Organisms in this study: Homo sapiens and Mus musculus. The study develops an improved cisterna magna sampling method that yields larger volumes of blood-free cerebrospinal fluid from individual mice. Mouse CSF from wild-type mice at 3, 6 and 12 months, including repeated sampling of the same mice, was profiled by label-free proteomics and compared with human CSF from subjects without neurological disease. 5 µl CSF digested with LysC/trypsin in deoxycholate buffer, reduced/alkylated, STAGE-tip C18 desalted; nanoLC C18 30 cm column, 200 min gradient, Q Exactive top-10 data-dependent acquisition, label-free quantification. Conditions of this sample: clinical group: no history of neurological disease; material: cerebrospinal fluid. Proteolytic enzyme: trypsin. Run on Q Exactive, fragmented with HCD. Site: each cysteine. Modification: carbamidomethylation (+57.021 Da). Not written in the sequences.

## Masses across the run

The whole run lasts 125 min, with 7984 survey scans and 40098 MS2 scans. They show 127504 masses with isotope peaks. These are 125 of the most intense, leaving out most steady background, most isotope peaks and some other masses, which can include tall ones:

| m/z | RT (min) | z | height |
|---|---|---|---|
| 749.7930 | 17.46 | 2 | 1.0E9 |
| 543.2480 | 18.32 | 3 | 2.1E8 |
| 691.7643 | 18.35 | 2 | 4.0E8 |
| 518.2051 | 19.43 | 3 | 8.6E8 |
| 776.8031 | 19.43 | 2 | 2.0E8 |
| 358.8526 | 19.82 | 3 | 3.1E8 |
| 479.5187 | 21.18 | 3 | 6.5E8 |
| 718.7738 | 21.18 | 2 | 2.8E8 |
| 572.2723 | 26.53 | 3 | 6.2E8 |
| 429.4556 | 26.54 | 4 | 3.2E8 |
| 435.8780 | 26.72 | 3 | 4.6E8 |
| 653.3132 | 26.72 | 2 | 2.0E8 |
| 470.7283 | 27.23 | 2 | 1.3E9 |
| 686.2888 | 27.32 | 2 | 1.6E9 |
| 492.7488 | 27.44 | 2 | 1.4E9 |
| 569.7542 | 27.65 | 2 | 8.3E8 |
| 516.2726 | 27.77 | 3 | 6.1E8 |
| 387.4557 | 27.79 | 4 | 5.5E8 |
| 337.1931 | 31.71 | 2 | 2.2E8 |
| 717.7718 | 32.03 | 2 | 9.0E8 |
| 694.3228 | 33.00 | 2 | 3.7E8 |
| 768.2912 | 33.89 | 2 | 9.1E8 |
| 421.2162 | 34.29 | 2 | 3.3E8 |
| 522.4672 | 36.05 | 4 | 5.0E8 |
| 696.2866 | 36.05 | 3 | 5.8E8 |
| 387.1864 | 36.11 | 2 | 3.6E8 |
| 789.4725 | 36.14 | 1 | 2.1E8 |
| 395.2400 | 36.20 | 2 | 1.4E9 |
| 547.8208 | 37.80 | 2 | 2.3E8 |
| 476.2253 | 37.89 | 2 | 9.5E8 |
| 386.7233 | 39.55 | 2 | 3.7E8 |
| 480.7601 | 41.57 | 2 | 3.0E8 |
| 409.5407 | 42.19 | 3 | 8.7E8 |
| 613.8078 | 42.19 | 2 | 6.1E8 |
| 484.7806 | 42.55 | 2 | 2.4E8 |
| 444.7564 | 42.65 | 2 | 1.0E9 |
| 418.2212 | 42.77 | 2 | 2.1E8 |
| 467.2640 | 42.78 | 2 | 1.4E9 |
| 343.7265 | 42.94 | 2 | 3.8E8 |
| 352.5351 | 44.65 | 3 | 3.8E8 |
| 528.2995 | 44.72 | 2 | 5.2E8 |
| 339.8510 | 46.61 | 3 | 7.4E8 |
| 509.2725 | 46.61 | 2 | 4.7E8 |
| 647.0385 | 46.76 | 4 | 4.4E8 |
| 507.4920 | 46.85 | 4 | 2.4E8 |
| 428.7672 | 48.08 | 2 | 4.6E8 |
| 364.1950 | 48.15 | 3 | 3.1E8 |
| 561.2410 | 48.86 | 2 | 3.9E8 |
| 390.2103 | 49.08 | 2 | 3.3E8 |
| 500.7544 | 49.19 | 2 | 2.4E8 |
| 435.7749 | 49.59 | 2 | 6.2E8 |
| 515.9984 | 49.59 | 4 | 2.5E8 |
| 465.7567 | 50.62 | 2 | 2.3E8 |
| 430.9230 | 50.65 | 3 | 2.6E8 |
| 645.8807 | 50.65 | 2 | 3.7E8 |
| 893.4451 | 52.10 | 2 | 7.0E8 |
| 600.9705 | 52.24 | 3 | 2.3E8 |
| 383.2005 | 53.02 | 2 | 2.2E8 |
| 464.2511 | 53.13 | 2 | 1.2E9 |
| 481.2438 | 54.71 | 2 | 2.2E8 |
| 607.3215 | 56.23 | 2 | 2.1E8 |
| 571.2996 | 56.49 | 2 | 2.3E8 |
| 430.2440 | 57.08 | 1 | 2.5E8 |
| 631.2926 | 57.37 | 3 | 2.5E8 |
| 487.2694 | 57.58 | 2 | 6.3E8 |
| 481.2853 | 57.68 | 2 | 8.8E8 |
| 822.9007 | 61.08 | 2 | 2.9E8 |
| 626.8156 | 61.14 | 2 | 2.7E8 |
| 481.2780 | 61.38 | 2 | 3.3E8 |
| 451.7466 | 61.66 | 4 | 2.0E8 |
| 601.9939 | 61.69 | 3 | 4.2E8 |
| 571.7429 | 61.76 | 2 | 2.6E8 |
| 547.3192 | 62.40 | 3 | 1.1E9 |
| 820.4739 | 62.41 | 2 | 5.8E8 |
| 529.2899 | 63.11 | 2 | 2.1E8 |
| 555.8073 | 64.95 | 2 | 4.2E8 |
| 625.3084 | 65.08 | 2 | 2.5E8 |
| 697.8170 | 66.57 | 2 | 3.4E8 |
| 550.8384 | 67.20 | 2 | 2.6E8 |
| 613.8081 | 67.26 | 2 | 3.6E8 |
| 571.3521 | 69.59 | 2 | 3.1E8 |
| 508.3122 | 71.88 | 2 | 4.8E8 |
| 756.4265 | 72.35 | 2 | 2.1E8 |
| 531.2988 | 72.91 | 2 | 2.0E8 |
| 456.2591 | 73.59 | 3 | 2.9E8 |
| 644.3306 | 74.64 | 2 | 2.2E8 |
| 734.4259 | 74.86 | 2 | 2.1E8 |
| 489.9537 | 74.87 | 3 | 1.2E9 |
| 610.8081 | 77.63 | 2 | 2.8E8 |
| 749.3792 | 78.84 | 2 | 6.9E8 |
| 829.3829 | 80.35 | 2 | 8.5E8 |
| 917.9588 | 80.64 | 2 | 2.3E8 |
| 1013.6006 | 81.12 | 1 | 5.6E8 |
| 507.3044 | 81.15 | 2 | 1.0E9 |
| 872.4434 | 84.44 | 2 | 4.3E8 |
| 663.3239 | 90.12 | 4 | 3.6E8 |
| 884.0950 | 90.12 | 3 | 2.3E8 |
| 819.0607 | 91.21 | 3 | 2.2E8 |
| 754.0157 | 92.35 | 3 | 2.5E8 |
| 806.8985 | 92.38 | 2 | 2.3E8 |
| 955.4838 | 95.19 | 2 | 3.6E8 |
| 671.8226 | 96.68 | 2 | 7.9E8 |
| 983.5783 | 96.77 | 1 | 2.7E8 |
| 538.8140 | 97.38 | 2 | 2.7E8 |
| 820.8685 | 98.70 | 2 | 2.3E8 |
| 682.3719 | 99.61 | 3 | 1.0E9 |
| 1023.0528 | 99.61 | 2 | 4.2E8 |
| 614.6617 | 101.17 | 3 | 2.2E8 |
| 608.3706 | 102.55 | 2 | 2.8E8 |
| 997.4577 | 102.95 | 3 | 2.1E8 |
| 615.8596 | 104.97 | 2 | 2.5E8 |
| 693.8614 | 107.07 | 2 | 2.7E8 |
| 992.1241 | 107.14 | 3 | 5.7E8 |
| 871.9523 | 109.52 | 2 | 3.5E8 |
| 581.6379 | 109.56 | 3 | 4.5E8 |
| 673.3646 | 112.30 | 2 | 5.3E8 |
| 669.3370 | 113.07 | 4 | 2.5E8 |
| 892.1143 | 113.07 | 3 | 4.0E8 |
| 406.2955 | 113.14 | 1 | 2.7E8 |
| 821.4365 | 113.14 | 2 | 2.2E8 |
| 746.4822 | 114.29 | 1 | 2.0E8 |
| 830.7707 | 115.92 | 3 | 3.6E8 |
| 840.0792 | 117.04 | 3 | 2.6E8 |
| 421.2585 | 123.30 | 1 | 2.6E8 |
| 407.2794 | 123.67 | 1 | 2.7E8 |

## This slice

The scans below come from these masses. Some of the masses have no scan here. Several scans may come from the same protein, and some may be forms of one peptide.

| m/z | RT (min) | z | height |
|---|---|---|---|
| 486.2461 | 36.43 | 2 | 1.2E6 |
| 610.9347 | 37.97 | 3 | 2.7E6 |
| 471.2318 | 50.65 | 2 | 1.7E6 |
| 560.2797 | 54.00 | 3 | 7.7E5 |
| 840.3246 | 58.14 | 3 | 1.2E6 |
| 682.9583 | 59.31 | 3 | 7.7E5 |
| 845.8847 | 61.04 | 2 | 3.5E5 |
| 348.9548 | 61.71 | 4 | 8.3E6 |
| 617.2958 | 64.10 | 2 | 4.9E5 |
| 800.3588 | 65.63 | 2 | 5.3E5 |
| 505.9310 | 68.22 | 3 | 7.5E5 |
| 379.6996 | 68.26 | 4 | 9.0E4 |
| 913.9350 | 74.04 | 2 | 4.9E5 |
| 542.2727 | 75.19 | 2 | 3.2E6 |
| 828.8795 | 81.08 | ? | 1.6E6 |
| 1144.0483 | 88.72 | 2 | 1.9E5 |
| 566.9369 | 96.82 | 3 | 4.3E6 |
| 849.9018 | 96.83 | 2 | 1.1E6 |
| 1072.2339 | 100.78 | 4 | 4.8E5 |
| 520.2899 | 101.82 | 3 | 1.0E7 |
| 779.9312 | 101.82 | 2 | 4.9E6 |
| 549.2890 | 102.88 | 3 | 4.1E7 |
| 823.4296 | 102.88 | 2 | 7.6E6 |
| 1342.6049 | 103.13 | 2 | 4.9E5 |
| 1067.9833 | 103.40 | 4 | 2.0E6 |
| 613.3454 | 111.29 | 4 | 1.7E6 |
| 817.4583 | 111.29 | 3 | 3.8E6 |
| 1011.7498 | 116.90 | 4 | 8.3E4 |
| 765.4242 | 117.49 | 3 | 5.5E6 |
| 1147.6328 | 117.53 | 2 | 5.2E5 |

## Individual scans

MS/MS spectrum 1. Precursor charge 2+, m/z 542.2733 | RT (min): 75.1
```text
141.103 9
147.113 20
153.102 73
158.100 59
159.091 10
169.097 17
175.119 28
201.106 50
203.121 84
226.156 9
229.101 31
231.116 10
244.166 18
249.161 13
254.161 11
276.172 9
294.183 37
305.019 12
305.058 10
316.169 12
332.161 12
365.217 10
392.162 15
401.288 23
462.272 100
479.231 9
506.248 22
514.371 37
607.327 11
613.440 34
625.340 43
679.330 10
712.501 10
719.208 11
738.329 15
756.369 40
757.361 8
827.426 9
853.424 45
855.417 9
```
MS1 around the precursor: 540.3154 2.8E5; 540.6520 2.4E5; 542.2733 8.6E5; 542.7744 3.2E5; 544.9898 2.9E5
Peak annotations: y1 at 147.113, y2 at 294.183, y3 at 365.217, y4 at 462.272, y5 at 625.340, y6 at 756.369, y7 at 853.424, b2 at 231.116, y2-H2O at 276.172, a2 at 203.121, internal YPA at 332.161, internal PMY at 392.162, internal YPAF at 479.231
Call: MVPMYPAFK, probability 99%

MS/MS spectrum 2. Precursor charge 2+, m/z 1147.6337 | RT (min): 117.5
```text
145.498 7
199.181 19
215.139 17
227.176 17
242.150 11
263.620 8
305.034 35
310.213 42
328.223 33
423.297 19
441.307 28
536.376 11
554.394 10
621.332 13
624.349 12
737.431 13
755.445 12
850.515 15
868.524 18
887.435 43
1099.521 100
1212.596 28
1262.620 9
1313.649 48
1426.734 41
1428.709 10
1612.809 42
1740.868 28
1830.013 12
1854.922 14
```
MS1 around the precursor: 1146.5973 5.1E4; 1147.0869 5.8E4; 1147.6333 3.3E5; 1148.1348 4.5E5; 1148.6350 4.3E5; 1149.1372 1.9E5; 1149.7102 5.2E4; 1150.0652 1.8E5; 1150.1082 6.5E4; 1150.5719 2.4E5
Peak annotations: y5 at 621.332, y7 at 887.435, y9 at 1099.521, y10 at 1212.596, y11 at 1313.649, y12 at 1426.734, y13 at 1612.809, y14 at 1740.868, b2 at 227.176, b3 at 328.223, b4 at 441.307, b5 at 554.394, b7 at 868.524, b15 at 1830.013, b3-H2O at 310.213, b4-H2O at 423.297, b5-H2O at 536.376, b7-H2O at 850.515, a2 at 199.181, internal LT at 215.139, internal LQ at 242.150
Call: ILTILQWLTLPDHERPSVY, probability 99%

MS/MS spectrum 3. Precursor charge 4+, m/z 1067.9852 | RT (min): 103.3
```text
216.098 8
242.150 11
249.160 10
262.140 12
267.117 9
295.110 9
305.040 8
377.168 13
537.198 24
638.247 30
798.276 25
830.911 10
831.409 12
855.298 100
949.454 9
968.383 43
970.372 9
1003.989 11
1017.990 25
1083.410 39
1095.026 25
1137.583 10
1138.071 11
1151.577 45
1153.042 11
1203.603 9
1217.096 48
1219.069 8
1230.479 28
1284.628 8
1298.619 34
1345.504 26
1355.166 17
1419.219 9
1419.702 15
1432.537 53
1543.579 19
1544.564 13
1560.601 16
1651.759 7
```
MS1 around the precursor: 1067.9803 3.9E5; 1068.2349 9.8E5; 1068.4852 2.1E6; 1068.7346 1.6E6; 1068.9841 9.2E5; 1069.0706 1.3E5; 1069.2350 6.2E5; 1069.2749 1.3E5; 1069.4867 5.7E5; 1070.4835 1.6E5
Peak annotations: y2 at 262.140, y3 at 377.168, y4 at 537.198, y5 at 638.247, y6 at 798.276, y7 at 855.298, y8 at 968.383, y9 at 1083.410, y10 at 1230.479, y11 at 1345.504, y12 at 1432.537, y13 at 1560.601, b2 at 216.098, b8 at 949.454, b14^2+ at 830.911, b17^2+ at 1017.990, b19^2+ at 1095.026, b20^2+ at 1151.577, b21^2+ at 1217.096, b22^2+ at 1298.619, b23^2+ at 1355.166, y13-NH3 at 1543.579, internal LQ at 242.150, internal MY-CO at 267.117, internal MY at 295.110, b14^2+ isotope at 831.409
Call: TNTFRPTMPEEVTRPNYPGIMYLQSDFDLGCTCDDK, probability 99%

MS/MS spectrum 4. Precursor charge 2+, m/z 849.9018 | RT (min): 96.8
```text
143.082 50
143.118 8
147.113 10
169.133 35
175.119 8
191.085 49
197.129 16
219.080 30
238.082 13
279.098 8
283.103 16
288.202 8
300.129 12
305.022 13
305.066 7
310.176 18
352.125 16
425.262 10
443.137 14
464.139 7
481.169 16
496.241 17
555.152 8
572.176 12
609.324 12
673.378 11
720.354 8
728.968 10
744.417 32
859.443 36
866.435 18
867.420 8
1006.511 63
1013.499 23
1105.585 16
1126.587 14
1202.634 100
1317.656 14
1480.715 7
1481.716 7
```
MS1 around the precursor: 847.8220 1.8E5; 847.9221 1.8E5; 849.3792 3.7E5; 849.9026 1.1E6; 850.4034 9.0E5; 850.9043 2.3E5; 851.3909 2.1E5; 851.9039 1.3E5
Peak annotations: y1 at 175.119, y2 at 288.202, y3 at 425.262, y5 at 673.378, y6 at 744.417, y7 at 859.443, y8 at 1006.511, y9 at 1105.585, y10 at 1202.634, y11 at 1317.656, y12 at 1480.715, b2 at 219.080, a2 at 191.085, internal PV-CO at 169.133, internal PV at 197.129, internal YD at 279.098, y12 isotope at 1481.716
Call: SMYDPVFDATFHLR, probability 99%

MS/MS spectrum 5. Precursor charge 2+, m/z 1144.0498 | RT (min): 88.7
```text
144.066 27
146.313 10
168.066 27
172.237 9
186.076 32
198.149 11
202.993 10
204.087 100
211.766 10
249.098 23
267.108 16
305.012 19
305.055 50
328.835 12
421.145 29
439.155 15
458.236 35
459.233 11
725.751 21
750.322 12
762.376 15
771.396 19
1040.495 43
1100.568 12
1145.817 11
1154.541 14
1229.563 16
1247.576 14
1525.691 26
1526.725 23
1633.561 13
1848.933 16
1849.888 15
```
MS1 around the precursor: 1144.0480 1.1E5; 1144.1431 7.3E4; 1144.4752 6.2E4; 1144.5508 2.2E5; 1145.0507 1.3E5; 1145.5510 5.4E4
Peak annotations: y4 at 458.236, y7 at 771.396, y10 at 1040.495, y11 at 1154.541, y14 at 1525.691, y17 at 1848.933, b2 at 267.108, b4 at 439.155, b7 at 762.376, b11 at 1247.576, b2-H2O at 249.098, b4-H2O at 421.145, b11-H2O at 1229.563
Call: EHGDPLIEELNPGDALEPEGR, probability 90%

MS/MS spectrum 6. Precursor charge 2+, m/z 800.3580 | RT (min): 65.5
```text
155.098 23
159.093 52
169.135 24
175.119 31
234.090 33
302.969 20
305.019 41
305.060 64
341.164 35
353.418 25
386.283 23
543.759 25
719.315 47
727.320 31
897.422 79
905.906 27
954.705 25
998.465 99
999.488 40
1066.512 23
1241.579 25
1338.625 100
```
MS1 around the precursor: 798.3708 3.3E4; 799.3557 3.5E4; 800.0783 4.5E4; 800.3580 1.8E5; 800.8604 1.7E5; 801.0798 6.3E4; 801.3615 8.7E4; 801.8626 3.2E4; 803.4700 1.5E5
Peak annotations: y1 at 175.119, y5 at 727.320, y7 at 897.422, y8 at 998.465, y10 at 1241.579, y11 at 1338.625, a2 at 234.090, W immonium at 159.093
Call: CTPGWTGLYCTQR, probability 99%

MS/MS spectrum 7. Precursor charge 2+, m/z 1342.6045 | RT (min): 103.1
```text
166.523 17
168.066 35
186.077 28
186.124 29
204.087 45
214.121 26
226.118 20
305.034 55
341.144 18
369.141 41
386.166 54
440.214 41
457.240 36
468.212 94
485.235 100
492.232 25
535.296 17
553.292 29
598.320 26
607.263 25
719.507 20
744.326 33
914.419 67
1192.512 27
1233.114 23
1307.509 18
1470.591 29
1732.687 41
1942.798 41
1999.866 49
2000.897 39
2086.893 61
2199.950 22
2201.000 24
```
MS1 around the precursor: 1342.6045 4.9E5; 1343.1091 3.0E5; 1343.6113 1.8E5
Peak annotations: y4 at 492.232, y5 at 607.263, y6 at 744.326, y8 at 914.419, y10 at 1192.512, y12 at 1470.591, y14 at 1732.687, y16 at 1942.798, y17 at 1999.866, y18 at 2086.893, y19 at 2199.950, b4 at 386.166, b5 at 485.235, b6 at 598.320, b4-NH3 at 369.141, b5-NH3 at 468.212, a5 at 457.240, internal VN-CO at 186.124, internal VN at 214.121
Call: N(+0.98)GVNVISGPIFDYDYDGLHDTEDK, probability 75%; or NGVN(+0.98)VISGPIFDYDYDGLHDTEDK, probability 15%

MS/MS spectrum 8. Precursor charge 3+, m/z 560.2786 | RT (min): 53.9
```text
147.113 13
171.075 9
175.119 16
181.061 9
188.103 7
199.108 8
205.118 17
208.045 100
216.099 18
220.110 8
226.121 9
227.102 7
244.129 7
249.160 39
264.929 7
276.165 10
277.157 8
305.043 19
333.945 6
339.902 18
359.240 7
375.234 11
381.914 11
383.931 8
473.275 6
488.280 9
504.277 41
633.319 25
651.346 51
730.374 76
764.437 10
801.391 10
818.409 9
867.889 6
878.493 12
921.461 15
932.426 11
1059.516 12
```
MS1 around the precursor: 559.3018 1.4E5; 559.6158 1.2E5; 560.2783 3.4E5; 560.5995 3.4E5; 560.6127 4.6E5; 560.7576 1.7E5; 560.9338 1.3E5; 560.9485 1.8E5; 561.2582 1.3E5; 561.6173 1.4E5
Peak annotations: y1 at 175.119, y2 at 276.165, y3 at 375.234, y4 at 504.277, y5 at 633.319, y6 at 730.374, y9 at 1059.516, b2 at 216.099, b7 at 818.409, y4-NH3^2+ at 244.129, b7-NH3 at 801.391, b8-NH3 at 932.426, a2 at 188.103
Call: TNTFRPTMPEEVTR, probability 99%

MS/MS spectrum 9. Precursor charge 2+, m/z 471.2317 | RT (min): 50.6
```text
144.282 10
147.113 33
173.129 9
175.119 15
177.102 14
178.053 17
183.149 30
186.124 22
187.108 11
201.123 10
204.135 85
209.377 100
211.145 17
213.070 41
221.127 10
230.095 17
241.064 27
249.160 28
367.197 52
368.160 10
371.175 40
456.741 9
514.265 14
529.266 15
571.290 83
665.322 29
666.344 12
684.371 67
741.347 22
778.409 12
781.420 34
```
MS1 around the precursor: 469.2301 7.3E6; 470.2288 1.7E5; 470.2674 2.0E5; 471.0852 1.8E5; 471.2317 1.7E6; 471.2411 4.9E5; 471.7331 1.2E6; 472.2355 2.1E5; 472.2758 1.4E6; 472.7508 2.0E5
Peak annotations: y1 at 147.113, y2 at 204.135, y3 at 367.197, y4 at 514.265, y5 at 571.290, y6 at 684.371, y7 at 781.420, b3 at 371.175, y2-H2O at 186.124, y2-NH3 at 187.108, a2 at 230.095, internal PL-CO at 183.149, internal PL at 211.145, internal GFY at 368.160
Call: CPLGFYGK, probability 99%

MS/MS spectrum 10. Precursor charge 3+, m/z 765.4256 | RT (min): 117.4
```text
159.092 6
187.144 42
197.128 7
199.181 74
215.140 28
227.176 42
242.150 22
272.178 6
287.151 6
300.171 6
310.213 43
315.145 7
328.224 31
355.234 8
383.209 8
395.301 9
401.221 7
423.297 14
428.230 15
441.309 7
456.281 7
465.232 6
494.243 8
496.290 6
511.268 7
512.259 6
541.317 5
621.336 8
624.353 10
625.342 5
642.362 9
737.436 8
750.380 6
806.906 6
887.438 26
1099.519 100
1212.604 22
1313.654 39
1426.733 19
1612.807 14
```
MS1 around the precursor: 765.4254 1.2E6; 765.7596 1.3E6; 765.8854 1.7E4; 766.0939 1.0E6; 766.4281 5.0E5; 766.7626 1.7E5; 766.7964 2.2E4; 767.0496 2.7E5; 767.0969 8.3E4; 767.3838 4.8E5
Same neutral mass as scan 2, in a different charge state and at about the same time. The peaks in common include scan 2's b4, y5, y7, y9, y10, y11, y12 and y13.
Peak annotations: y4 at 465.232, y5 at 621.336, y6 at 750.380, y7 at 887.438, y9 at 1099.519, y10 at 1212.604, y11 at 1313.654, y12 at 1426.733, y13 at 1612.807, y13^2+ at 806.906, b2 at 227.176, b3 at 328.224, b4 at 441.309, b3-H2O at 310.213, b4-H2O at 423.297, a2 at 199.181, internal LT-CO at 187.144, internal LT-H2O at 197.128, internal LT at 215.140, internal LQ at 242.150, internal WL-CO at 272.178, internal QW-CO at 287.151, internal WL at 300.171, internal QW at 315.145, internal ILQ at 355.234, internal WLT-H2O at 383.209, internal WLT at 401.221, internal LQW at 428.230, internal TILQ at 456.281, internal ILQW at 541.317, W immonium at 159.092
Call: ILTILQWLTLPDHERPSVY, probability 99%

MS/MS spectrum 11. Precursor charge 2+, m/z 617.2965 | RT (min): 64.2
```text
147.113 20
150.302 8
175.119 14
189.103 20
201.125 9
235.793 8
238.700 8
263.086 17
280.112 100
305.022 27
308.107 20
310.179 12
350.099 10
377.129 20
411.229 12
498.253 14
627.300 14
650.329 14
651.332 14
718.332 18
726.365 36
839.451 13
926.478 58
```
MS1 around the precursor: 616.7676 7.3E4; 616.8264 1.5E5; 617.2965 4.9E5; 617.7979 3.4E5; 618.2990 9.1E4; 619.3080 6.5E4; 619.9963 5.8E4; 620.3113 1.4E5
Peak annotations: y1 at 147.113, y2 at 310.179, y3 at 411.229, y4 at 498.253, y5 at 627.300, y6 at 726.365, y7 at 839.451, y8 at 926.478, b2 at 308.107, b3-H2O at 377.129, b6-H2O at 718.332, a2 at 280.112, internal SL at 201.125
Call: CFSLVESTYK, probability 99%

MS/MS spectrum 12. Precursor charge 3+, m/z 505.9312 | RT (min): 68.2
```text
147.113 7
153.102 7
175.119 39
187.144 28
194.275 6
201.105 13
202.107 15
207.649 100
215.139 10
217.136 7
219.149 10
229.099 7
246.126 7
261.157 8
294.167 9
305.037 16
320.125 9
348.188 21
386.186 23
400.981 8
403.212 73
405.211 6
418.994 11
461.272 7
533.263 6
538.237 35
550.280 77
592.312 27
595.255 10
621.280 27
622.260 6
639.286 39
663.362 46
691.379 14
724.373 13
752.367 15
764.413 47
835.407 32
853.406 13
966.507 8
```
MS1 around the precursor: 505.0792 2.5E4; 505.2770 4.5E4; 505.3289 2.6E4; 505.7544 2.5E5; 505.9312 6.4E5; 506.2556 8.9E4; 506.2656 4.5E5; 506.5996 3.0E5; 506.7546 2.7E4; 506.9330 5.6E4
Peak annotations: y1 at 175.119, y3 at 403.212, y3^2+ at 202.107, y4 at 550.280, y5 at 663.362, y6 at 764.413, b2 at 294.167, b4 at 538.237, b5 at 639.286, b6 at 752.367, b7 at 853.406, b8 at 966.507, y3-NH3 at 386.186, b5-H2O at 621.280, b5-NH3 at 622.260, b7-H2O at 835.407, a6 at 724.373, internal TL-CO at 187.144, internal PM-CO at 201.105, internal TL at 215.139, internal PM at 229.099, internal LF at 261.157
Call: RHEDTLTLFPMR, probability 99%

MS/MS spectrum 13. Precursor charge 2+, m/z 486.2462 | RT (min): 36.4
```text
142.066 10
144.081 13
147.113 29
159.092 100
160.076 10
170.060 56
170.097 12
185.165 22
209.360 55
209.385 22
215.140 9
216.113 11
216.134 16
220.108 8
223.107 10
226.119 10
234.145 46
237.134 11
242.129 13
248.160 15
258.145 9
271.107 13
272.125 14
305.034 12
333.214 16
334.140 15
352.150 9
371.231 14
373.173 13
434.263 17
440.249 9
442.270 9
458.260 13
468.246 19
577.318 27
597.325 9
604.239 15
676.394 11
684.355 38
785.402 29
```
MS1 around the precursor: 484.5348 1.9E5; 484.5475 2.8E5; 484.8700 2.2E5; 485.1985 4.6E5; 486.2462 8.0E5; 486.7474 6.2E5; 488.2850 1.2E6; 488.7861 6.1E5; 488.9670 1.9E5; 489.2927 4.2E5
Peak annotations: y1 at 147.113, y2 at 234.145, y3 at 333.214, y4 at 434.263, y5 at 597.325, y6 at 684.355, y7 at 785.402, y2-H2O at 216.134, internal TSY-H2O at 334.140, internal TSY at 352.150, W immonium at 159.092
Call: WTSYTVSK, probability 99%

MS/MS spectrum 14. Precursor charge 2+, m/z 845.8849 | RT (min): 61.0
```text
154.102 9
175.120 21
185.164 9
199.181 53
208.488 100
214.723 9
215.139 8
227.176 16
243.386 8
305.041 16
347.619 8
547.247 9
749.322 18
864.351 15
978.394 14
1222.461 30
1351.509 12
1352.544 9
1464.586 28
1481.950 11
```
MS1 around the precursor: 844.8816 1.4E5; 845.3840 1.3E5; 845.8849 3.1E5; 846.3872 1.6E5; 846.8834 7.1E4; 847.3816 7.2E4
Peak annotations: y1 at 175.120, y5 at 547.247, y7 at 749.322, y8 at 864.351, y9 at 978.394, y11 at 1222.461, y12 at 1351.509, y13 at 1464.586, b2 at 227.176, a2 at 199.181
Call: IILEDENDAMADADR, probability 99%

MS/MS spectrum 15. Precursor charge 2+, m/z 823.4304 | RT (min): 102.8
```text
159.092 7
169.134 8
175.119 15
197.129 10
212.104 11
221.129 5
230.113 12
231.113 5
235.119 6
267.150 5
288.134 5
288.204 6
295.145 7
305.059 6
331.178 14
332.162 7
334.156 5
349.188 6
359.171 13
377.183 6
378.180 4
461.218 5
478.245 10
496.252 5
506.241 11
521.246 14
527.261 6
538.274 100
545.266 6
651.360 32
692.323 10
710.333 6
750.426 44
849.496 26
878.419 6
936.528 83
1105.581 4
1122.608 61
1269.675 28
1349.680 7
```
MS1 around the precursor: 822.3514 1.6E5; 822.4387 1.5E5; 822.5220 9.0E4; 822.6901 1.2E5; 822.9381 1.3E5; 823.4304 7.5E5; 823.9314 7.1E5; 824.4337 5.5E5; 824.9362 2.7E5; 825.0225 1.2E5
Peak annotations: y1 at 175.119, y4 at 538.274, y5 at 651.360, y6 at 750.426, y7 at 849.496, y8 at 936.528, y9 at 1122.608, y10 at 1269.675, b3 at 230.113, b4 at 377.183, b6 at 710.333, y4-NH3 at 521.246, y9-NH3 at 1105.581, b3-H2O at 212.104, b4-H2O at 359.171, b5-H2O at 506.241, b6-H2O at 692.323, b8-H2O at 878.419, a4 at 349.188, internal PH at 235.119, internal FF-CO at 267.150, internal FF at 295.145, internal FW at 334.156, W immonium at 159.092
Call: AGTFFWSVVIPHER, probability 99%

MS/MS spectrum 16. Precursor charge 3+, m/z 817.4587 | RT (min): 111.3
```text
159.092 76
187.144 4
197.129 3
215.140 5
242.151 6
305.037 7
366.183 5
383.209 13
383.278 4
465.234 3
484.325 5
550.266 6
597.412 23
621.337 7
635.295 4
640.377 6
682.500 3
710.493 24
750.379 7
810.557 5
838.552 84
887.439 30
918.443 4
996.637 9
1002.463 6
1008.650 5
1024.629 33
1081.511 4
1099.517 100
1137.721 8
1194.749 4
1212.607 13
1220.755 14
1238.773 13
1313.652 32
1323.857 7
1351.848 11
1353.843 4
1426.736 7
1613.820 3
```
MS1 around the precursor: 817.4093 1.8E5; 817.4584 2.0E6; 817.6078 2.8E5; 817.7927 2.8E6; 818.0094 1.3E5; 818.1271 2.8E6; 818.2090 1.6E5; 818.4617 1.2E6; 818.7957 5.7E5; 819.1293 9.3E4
Against scan 10, the neutral mass is about 156.10 Da heavier. Recurring here: scan 10's y4, y5, y6, y7, y9, y10, y11 and y12. Moved by the same mass: scan 10's b2 to 383.278 (b3 here), b3 to 484.325 (b4 here), b4 to 597.412 (b5 here).
Peak annotations: y4 at 465.234, y5 at 621.337, y6 at 750.379, y7 at 887.439, y8 at 1002.463, y9 at 1099.517, y9^2+ at 550.266, y10 at 1212.607, y11 at 1313.652, y12 at 1426.736, b3 at 383.278, b4 at 484.325, b5 at 597.412, b6 at 710.493, b7 at 838.552, b8 at 1024.629, b9 at 1137.721, b10 at 1238.773, b11 at 1351.848, y9-H2O at 1081.511, b10-H2O at 1220.755, a6 at 682.500, a7 at 810.557, a8 at 996.637, a11 at 1323.857, internal LT-CO at 187.144, internal LT-H2O at 197.129, internal LT at 215.140, internal LQ at 242.151, internal PDHER at 635.295, W immonium at 159.092
Call: RILTILQWLTLPDHERPSVY, probability 99%

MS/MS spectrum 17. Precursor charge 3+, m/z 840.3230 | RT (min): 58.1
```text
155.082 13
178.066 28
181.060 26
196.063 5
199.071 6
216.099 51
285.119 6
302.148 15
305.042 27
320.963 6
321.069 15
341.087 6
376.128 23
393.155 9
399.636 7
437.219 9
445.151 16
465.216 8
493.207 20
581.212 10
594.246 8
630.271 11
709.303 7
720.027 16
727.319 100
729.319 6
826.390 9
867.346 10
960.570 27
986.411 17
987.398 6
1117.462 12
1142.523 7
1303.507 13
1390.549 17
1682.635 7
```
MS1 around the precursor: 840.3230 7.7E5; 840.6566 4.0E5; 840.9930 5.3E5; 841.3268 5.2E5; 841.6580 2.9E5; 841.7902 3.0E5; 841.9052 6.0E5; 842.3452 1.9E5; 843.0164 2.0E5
Peak annotations: y4 at 493.207, y5 at 630.271, y6 at 727.319, y7 at 826.390, y8 at 986.411, y9 at 1117.462, y11 at 1303.507, y12 at 1390.549, y14 at 1682.635, b2 at 216.099, b3 at 376.128, y6-H2O at 709.303, b2-NH3 at 199.071, internal PG at 155.082, internal PGF at 302.148, internal CC at 321.069, internal PGFY at 465.216, internal PHCAD at 581.212
Call: SQCCPGFYESGEMCVPHCADK, probability 99%

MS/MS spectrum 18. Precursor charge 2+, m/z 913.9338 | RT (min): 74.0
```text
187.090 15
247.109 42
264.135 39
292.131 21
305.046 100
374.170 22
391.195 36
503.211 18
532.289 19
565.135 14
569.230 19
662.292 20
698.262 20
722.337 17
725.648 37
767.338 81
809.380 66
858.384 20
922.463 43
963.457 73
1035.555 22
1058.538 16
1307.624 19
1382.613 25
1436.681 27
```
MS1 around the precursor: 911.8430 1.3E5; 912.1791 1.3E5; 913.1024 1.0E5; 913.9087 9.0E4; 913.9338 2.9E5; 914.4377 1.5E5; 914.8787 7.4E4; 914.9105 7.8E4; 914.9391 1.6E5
Peak annotations: y4 at 569.230, y6 at 767.338, y8 at 963.457, y12 at 1307.624, y13 at 1436.681, b2 at 292.131, b3 at 391.195, y9-H2O at 1058.538, b3-NH3 at 374.170, b4-NH3 at 503.211, a2 at 264.135, internal PVPTH at 532.289, internal PTHYY at 662.292
Call: QYVEGSSIPVPTHYYS, probability 90%

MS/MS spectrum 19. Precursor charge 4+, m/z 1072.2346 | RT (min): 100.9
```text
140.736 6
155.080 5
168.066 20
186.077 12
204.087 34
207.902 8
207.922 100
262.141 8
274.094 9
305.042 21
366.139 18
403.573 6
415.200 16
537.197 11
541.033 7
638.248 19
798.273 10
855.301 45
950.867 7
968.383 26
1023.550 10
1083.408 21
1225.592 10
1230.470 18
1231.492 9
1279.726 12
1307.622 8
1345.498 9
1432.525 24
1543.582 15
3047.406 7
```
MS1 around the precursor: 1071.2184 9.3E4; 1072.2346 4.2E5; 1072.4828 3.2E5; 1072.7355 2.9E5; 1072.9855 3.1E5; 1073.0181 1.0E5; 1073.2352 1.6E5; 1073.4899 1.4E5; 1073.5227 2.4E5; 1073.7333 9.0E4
Peak annotations: y2 at 262.141, y4 at 537.197, y5 at 638.248, y6 at 798.273, y7 at 855.301, y8 at 968.383, y9 at 1083.408, y10 at 1230.470, y11 at 1345.498, y12 at 1432.525, y13-NH3 at 1543.582
Call: TNTFRPTM(+15.99)PEEVTRPNYPGIMYLQSDFDLGCTCDDK selected as M+1, probability 30%; or TNTFRPTMPEEVTRPNYP(+15.99)GIMYLQSDFDLGCTCDDK selected as M+1, probability 25%; or TNTFRPTMPEEVTRPNYPGIM(+15.99)YLQSDFDLGCTCDDK selected as M+1, probability 25%

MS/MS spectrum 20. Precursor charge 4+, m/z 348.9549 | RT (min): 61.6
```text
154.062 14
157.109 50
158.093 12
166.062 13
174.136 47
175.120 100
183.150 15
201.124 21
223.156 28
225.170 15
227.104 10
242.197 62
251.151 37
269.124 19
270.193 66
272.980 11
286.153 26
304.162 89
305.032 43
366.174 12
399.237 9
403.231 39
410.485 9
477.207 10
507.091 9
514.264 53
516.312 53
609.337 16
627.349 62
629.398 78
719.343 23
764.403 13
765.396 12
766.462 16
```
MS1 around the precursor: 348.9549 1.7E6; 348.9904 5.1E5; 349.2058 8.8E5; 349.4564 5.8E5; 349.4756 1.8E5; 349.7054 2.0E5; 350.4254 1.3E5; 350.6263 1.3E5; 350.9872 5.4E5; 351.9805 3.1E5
Peak annotations: y1 at 175.120, y2 at 304.162, y3 at 403.231, y4 at 516.312, y5 at 629.398, y6 at 766.462, b2 at 270.193, b3 at 399.237, b4 at 514.264, b5 at 627.349, b6 at 764.403, y1-H2O at 157.109, y1-NH3 at 158.093, y2-H2O at 286.153, b5-H2O at 609.337, a2 at 242.197, internal IH-CO at 223.156, internal IH at 251.151
Call: RIEDIHLLVER, probability 50%; or RIEDLHLLVER, probability 50%

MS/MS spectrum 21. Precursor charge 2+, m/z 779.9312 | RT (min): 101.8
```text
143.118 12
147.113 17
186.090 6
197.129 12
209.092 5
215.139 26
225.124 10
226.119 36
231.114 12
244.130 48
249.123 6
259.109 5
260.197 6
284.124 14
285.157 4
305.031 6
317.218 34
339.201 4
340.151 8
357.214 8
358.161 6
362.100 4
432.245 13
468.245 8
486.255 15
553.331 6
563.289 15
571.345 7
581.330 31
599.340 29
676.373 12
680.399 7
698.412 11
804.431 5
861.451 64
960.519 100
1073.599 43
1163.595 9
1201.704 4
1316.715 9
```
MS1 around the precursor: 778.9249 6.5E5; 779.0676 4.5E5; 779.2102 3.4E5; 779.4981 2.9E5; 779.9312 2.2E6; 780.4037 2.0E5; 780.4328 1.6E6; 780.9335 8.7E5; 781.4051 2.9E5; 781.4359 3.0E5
Peak annotations: y1 at 147.113, y2 at 260.197, y3 at 317.218, y4 at 432.245, y5 at 563.289, y6 at 676.373, y7 at 804.431, y8 at 861.451, y9 at 960.519, y10 at 1073.599, y11 at 1201.704, y12 at 1316.715, b3 at 358.161, b4 at 486.255, b5 at 599.340, b6 at 698.412, b2-H2O at 225.124, b3-H2O at 340.151, b4-H2O at 468.245, b5-H2O at 581.330, b6-H2O at 680.399, a2 at 215.139, a5 at 571.345, internal DK at 244.130, internal VGQ at 285.157, internal IDK at 357.214
Call: EIDKIVGQLMDGLK, probability 99%

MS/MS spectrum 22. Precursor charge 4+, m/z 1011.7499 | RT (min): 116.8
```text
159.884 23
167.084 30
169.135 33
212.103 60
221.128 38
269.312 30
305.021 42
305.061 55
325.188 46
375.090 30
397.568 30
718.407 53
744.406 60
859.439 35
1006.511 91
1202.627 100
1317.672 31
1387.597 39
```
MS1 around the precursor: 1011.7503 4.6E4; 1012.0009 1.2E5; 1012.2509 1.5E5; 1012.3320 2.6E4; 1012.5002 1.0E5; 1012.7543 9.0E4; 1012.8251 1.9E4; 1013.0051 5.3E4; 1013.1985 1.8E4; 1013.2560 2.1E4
Relative to scan 4, the neutral mass is about 2345.18 Da heavier. Shared peaks include that scan's y6, y7, y8, y10 and y11.
Peak annotations: y6 at 744.406, y7 at 859.439, y8 at 1006.511, y10 at 1202.627, y11 at 1317.672, a2 at 221.128, internal PN at 212.103, internal PNL at 325.188
Call: TFPNLYTLATGLYPESHGIVGNSMYDPVFDATFHLR, probability 60%

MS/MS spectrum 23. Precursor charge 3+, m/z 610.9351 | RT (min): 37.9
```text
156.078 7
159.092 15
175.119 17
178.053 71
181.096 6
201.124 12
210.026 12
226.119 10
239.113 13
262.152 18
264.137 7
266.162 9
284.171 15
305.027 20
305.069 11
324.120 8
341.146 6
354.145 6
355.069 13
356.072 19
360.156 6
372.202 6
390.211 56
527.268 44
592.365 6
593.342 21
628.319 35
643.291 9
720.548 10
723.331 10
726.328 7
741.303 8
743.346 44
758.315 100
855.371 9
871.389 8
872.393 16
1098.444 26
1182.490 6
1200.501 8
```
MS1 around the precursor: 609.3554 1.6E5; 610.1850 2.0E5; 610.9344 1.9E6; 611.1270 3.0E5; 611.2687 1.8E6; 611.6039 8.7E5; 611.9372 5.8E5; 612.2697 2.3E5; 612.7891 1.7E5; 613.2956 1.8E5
Peak annotations: no assignments
Call: no confident match

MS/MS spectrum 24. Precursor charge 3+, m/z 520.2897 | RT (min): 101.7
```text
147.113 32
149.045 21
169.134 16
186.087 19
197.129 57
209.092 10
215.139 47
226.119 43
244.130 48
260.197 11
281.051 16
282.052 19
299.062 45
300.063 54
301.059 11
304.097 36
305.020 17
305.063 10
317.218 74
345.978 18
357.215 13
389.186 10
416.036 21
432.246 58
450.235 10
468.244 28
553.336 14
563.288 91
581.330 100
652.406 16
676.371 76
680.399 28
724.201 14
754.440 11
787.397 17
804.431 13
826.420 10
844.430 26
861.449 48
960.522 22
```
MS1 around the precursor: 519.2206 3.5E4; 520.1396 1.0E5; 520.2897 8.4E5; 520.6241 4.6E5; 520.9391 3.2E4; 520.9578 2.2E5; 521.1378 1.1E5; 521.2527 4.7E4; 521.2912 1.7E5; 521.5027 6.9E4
Same neutral mass as scan 21, at another charge and at about the same time. Recurring here: scan 21's y2, y3, y4, y5, y6, y7, y8 and y9.
Peak annotations: y1 at 147.113, y2 at 260.197, y3 at 317.218, y4 at 432.246, y5 at 563.288, y6 at 676.371, y7 at 804.431, y8 at 861.449, y9 at 960.522, y7-NH3 at 787.397, y8-NH3 at 844.430, b4-H2O at 468.244, b5-H2O at 581.330, b6-H2O at 680.399, a2 at 215.139, internal GQ at 186.087, internal DK at 244.130, internal MDG at 304.097, internal IDK at 357.215
Call: EIDKIVGQLMDGLK, probability 99%

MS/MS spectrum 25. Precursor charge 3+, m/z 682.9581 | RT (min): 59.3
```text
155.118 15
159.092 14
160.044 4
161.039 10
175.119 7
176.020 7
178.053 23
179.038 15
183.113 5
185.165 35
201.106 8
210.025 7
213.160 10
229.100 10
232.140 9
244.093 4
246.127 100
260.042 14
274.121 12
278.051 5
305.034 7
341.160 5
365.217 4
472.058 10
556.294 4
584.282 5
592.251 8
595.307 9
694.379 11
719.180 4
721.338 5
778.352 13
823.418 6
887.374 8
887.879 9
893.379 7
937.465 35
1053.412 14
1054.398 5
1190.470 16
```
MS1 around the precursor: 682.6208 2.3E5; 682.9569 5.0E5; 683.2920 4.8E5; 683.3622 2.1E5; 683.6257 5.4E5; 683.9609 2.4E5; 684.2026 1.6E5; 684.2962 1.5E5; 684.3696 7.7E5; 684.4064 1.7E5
Peak annotations: y1 at 175.119, y2 at 232.140, y5 at 592.251, y7 at 778.352, y8 at 893.379, y9 at 1053.412, y10 at 1190.470, y16^2+ at 887.374, b2 at 274.121, a2 at 246.127, internal PGW at 341.160, internal PGWSGV at 584.282, W immonium at 159.092, y16^2+ isotope at 887.879
Call: CLPGWSGVHCDSVCAEGR, probability 90%

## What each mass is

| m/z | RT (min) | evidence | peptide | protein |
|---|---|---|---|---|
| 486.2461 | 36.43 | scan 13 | WTSYTVSK | ENPP2 |
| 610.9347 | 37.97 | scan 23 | unknown | - |
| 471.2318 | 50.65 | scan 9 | CPLGFYGK | MEGF10 |
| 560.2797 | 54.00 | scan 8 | TNTFRPTMPEEVTR | ENPP2 |
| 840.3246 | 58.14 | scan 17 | SQCCPGFYESGEMCVPHCADK | MEGF10 |
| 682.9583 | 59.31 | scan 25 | CLPGWSGVHCDSVCAEGR | MEGF10 |
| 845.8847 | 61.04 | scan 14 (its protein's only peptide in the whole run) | IILEDENDAMADADR | MENT (rests on one peptide) |
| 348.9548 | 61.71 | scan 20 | RIEDIHLLVER (I or L uncertain) | ENPP2 |
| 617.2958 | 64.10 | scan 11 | CFSLVESTYK | GNPTG |
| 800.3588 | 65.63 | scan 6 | CTPGWTGLYCTQR | MEGF10 |
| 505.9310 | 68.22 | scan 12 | RHEDTLTLFPMR | F5 |
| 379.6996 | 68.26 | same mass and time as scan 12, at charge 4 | RHEDTLTLFPMR | F5 |
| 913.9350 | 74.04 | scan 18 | QYVEGSSIPVPTHYYS | ENPP2 |
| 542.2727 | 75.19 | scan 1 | MVPMYPAFK | ENPP2 |
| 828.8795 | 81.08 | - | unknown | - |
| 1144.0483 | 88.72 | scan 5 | EHGDPLIEELNPGDALEPEGR | CRTAC1 |
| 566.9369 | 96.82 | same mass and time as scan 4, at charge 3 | SMYDPVFDATFHLR | ENPP2 |
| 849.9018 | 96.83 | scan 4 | SMYDPVFDATFHLR | ENPP2 |
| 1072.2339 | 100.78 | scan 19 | TNTFRPTM(+15.99)PEEVTRPNYPGIMYLQSDFDLGCTCDDK selected as M+1 (only a guess) | ENPP2, if the peptide is right |
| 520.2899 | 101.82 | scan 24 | EIDKIVGQLMDGLK | ENPP2 |
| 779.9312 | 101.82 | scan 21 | EIDKIVGQLMDGLK | ENPP2 |
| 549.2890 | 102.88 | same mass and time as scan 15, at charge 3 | AGTFFWSVVIPHER | ENPP2 |
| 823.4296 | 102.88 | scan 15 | AGTFFWSVVIPHER | ENPP2 |
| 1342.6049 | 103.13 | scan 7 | N(+0.98)GVNVISGPIFDYDYDGLHDTEDK (site uncertain) | ENPP2 |
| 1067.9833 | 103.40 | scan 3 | TNTFRPTMPEEVTRPNYPGIMYLQSDFDLGCTCDDK | ENPP2 |
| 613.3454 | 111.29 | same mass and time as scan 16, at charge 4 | RILTILQWLTLPDHERPSVY | ENPP2 |
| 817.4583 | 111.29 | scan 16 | RILTILQWLTLPDHERPSVY | ENPP2 |
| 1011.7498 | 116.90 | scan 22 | TFPNLYTLATGLYPESHGIVGNSMYDPVFDATFHLR (uncertain) | ENPP2, if the peptide is right |
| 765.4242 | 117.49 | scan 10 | ILTILQWLTLPDHERPSVY | ENPP2 |
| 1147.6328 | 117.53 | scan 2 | ILTILQWLTLPDHERPSVY | ENPP2 |

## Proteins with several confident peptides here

- Scans 1, 2, 3, 4, 7, 8, 10, 13, 15, 16, 18, 20, 21 and 24: 12 peptides of Autotaxin (ENPP2, Q13822). These scans cover residues 232-245, 271-304, 331-344, 440-450, 537-572, 631-638, 702-710, 729-752 and 755-770 of its 863 residues. Scans 19 and 22 may belong here too.
- Scans 6, 9, 17 and 25: 4 peptides of Multiple epidermal growth factor-like domains protein 10 (MEGF10, Q96KG7). These scans cover residues 92-112, 559-576 and 733-753 of its 1140 residues.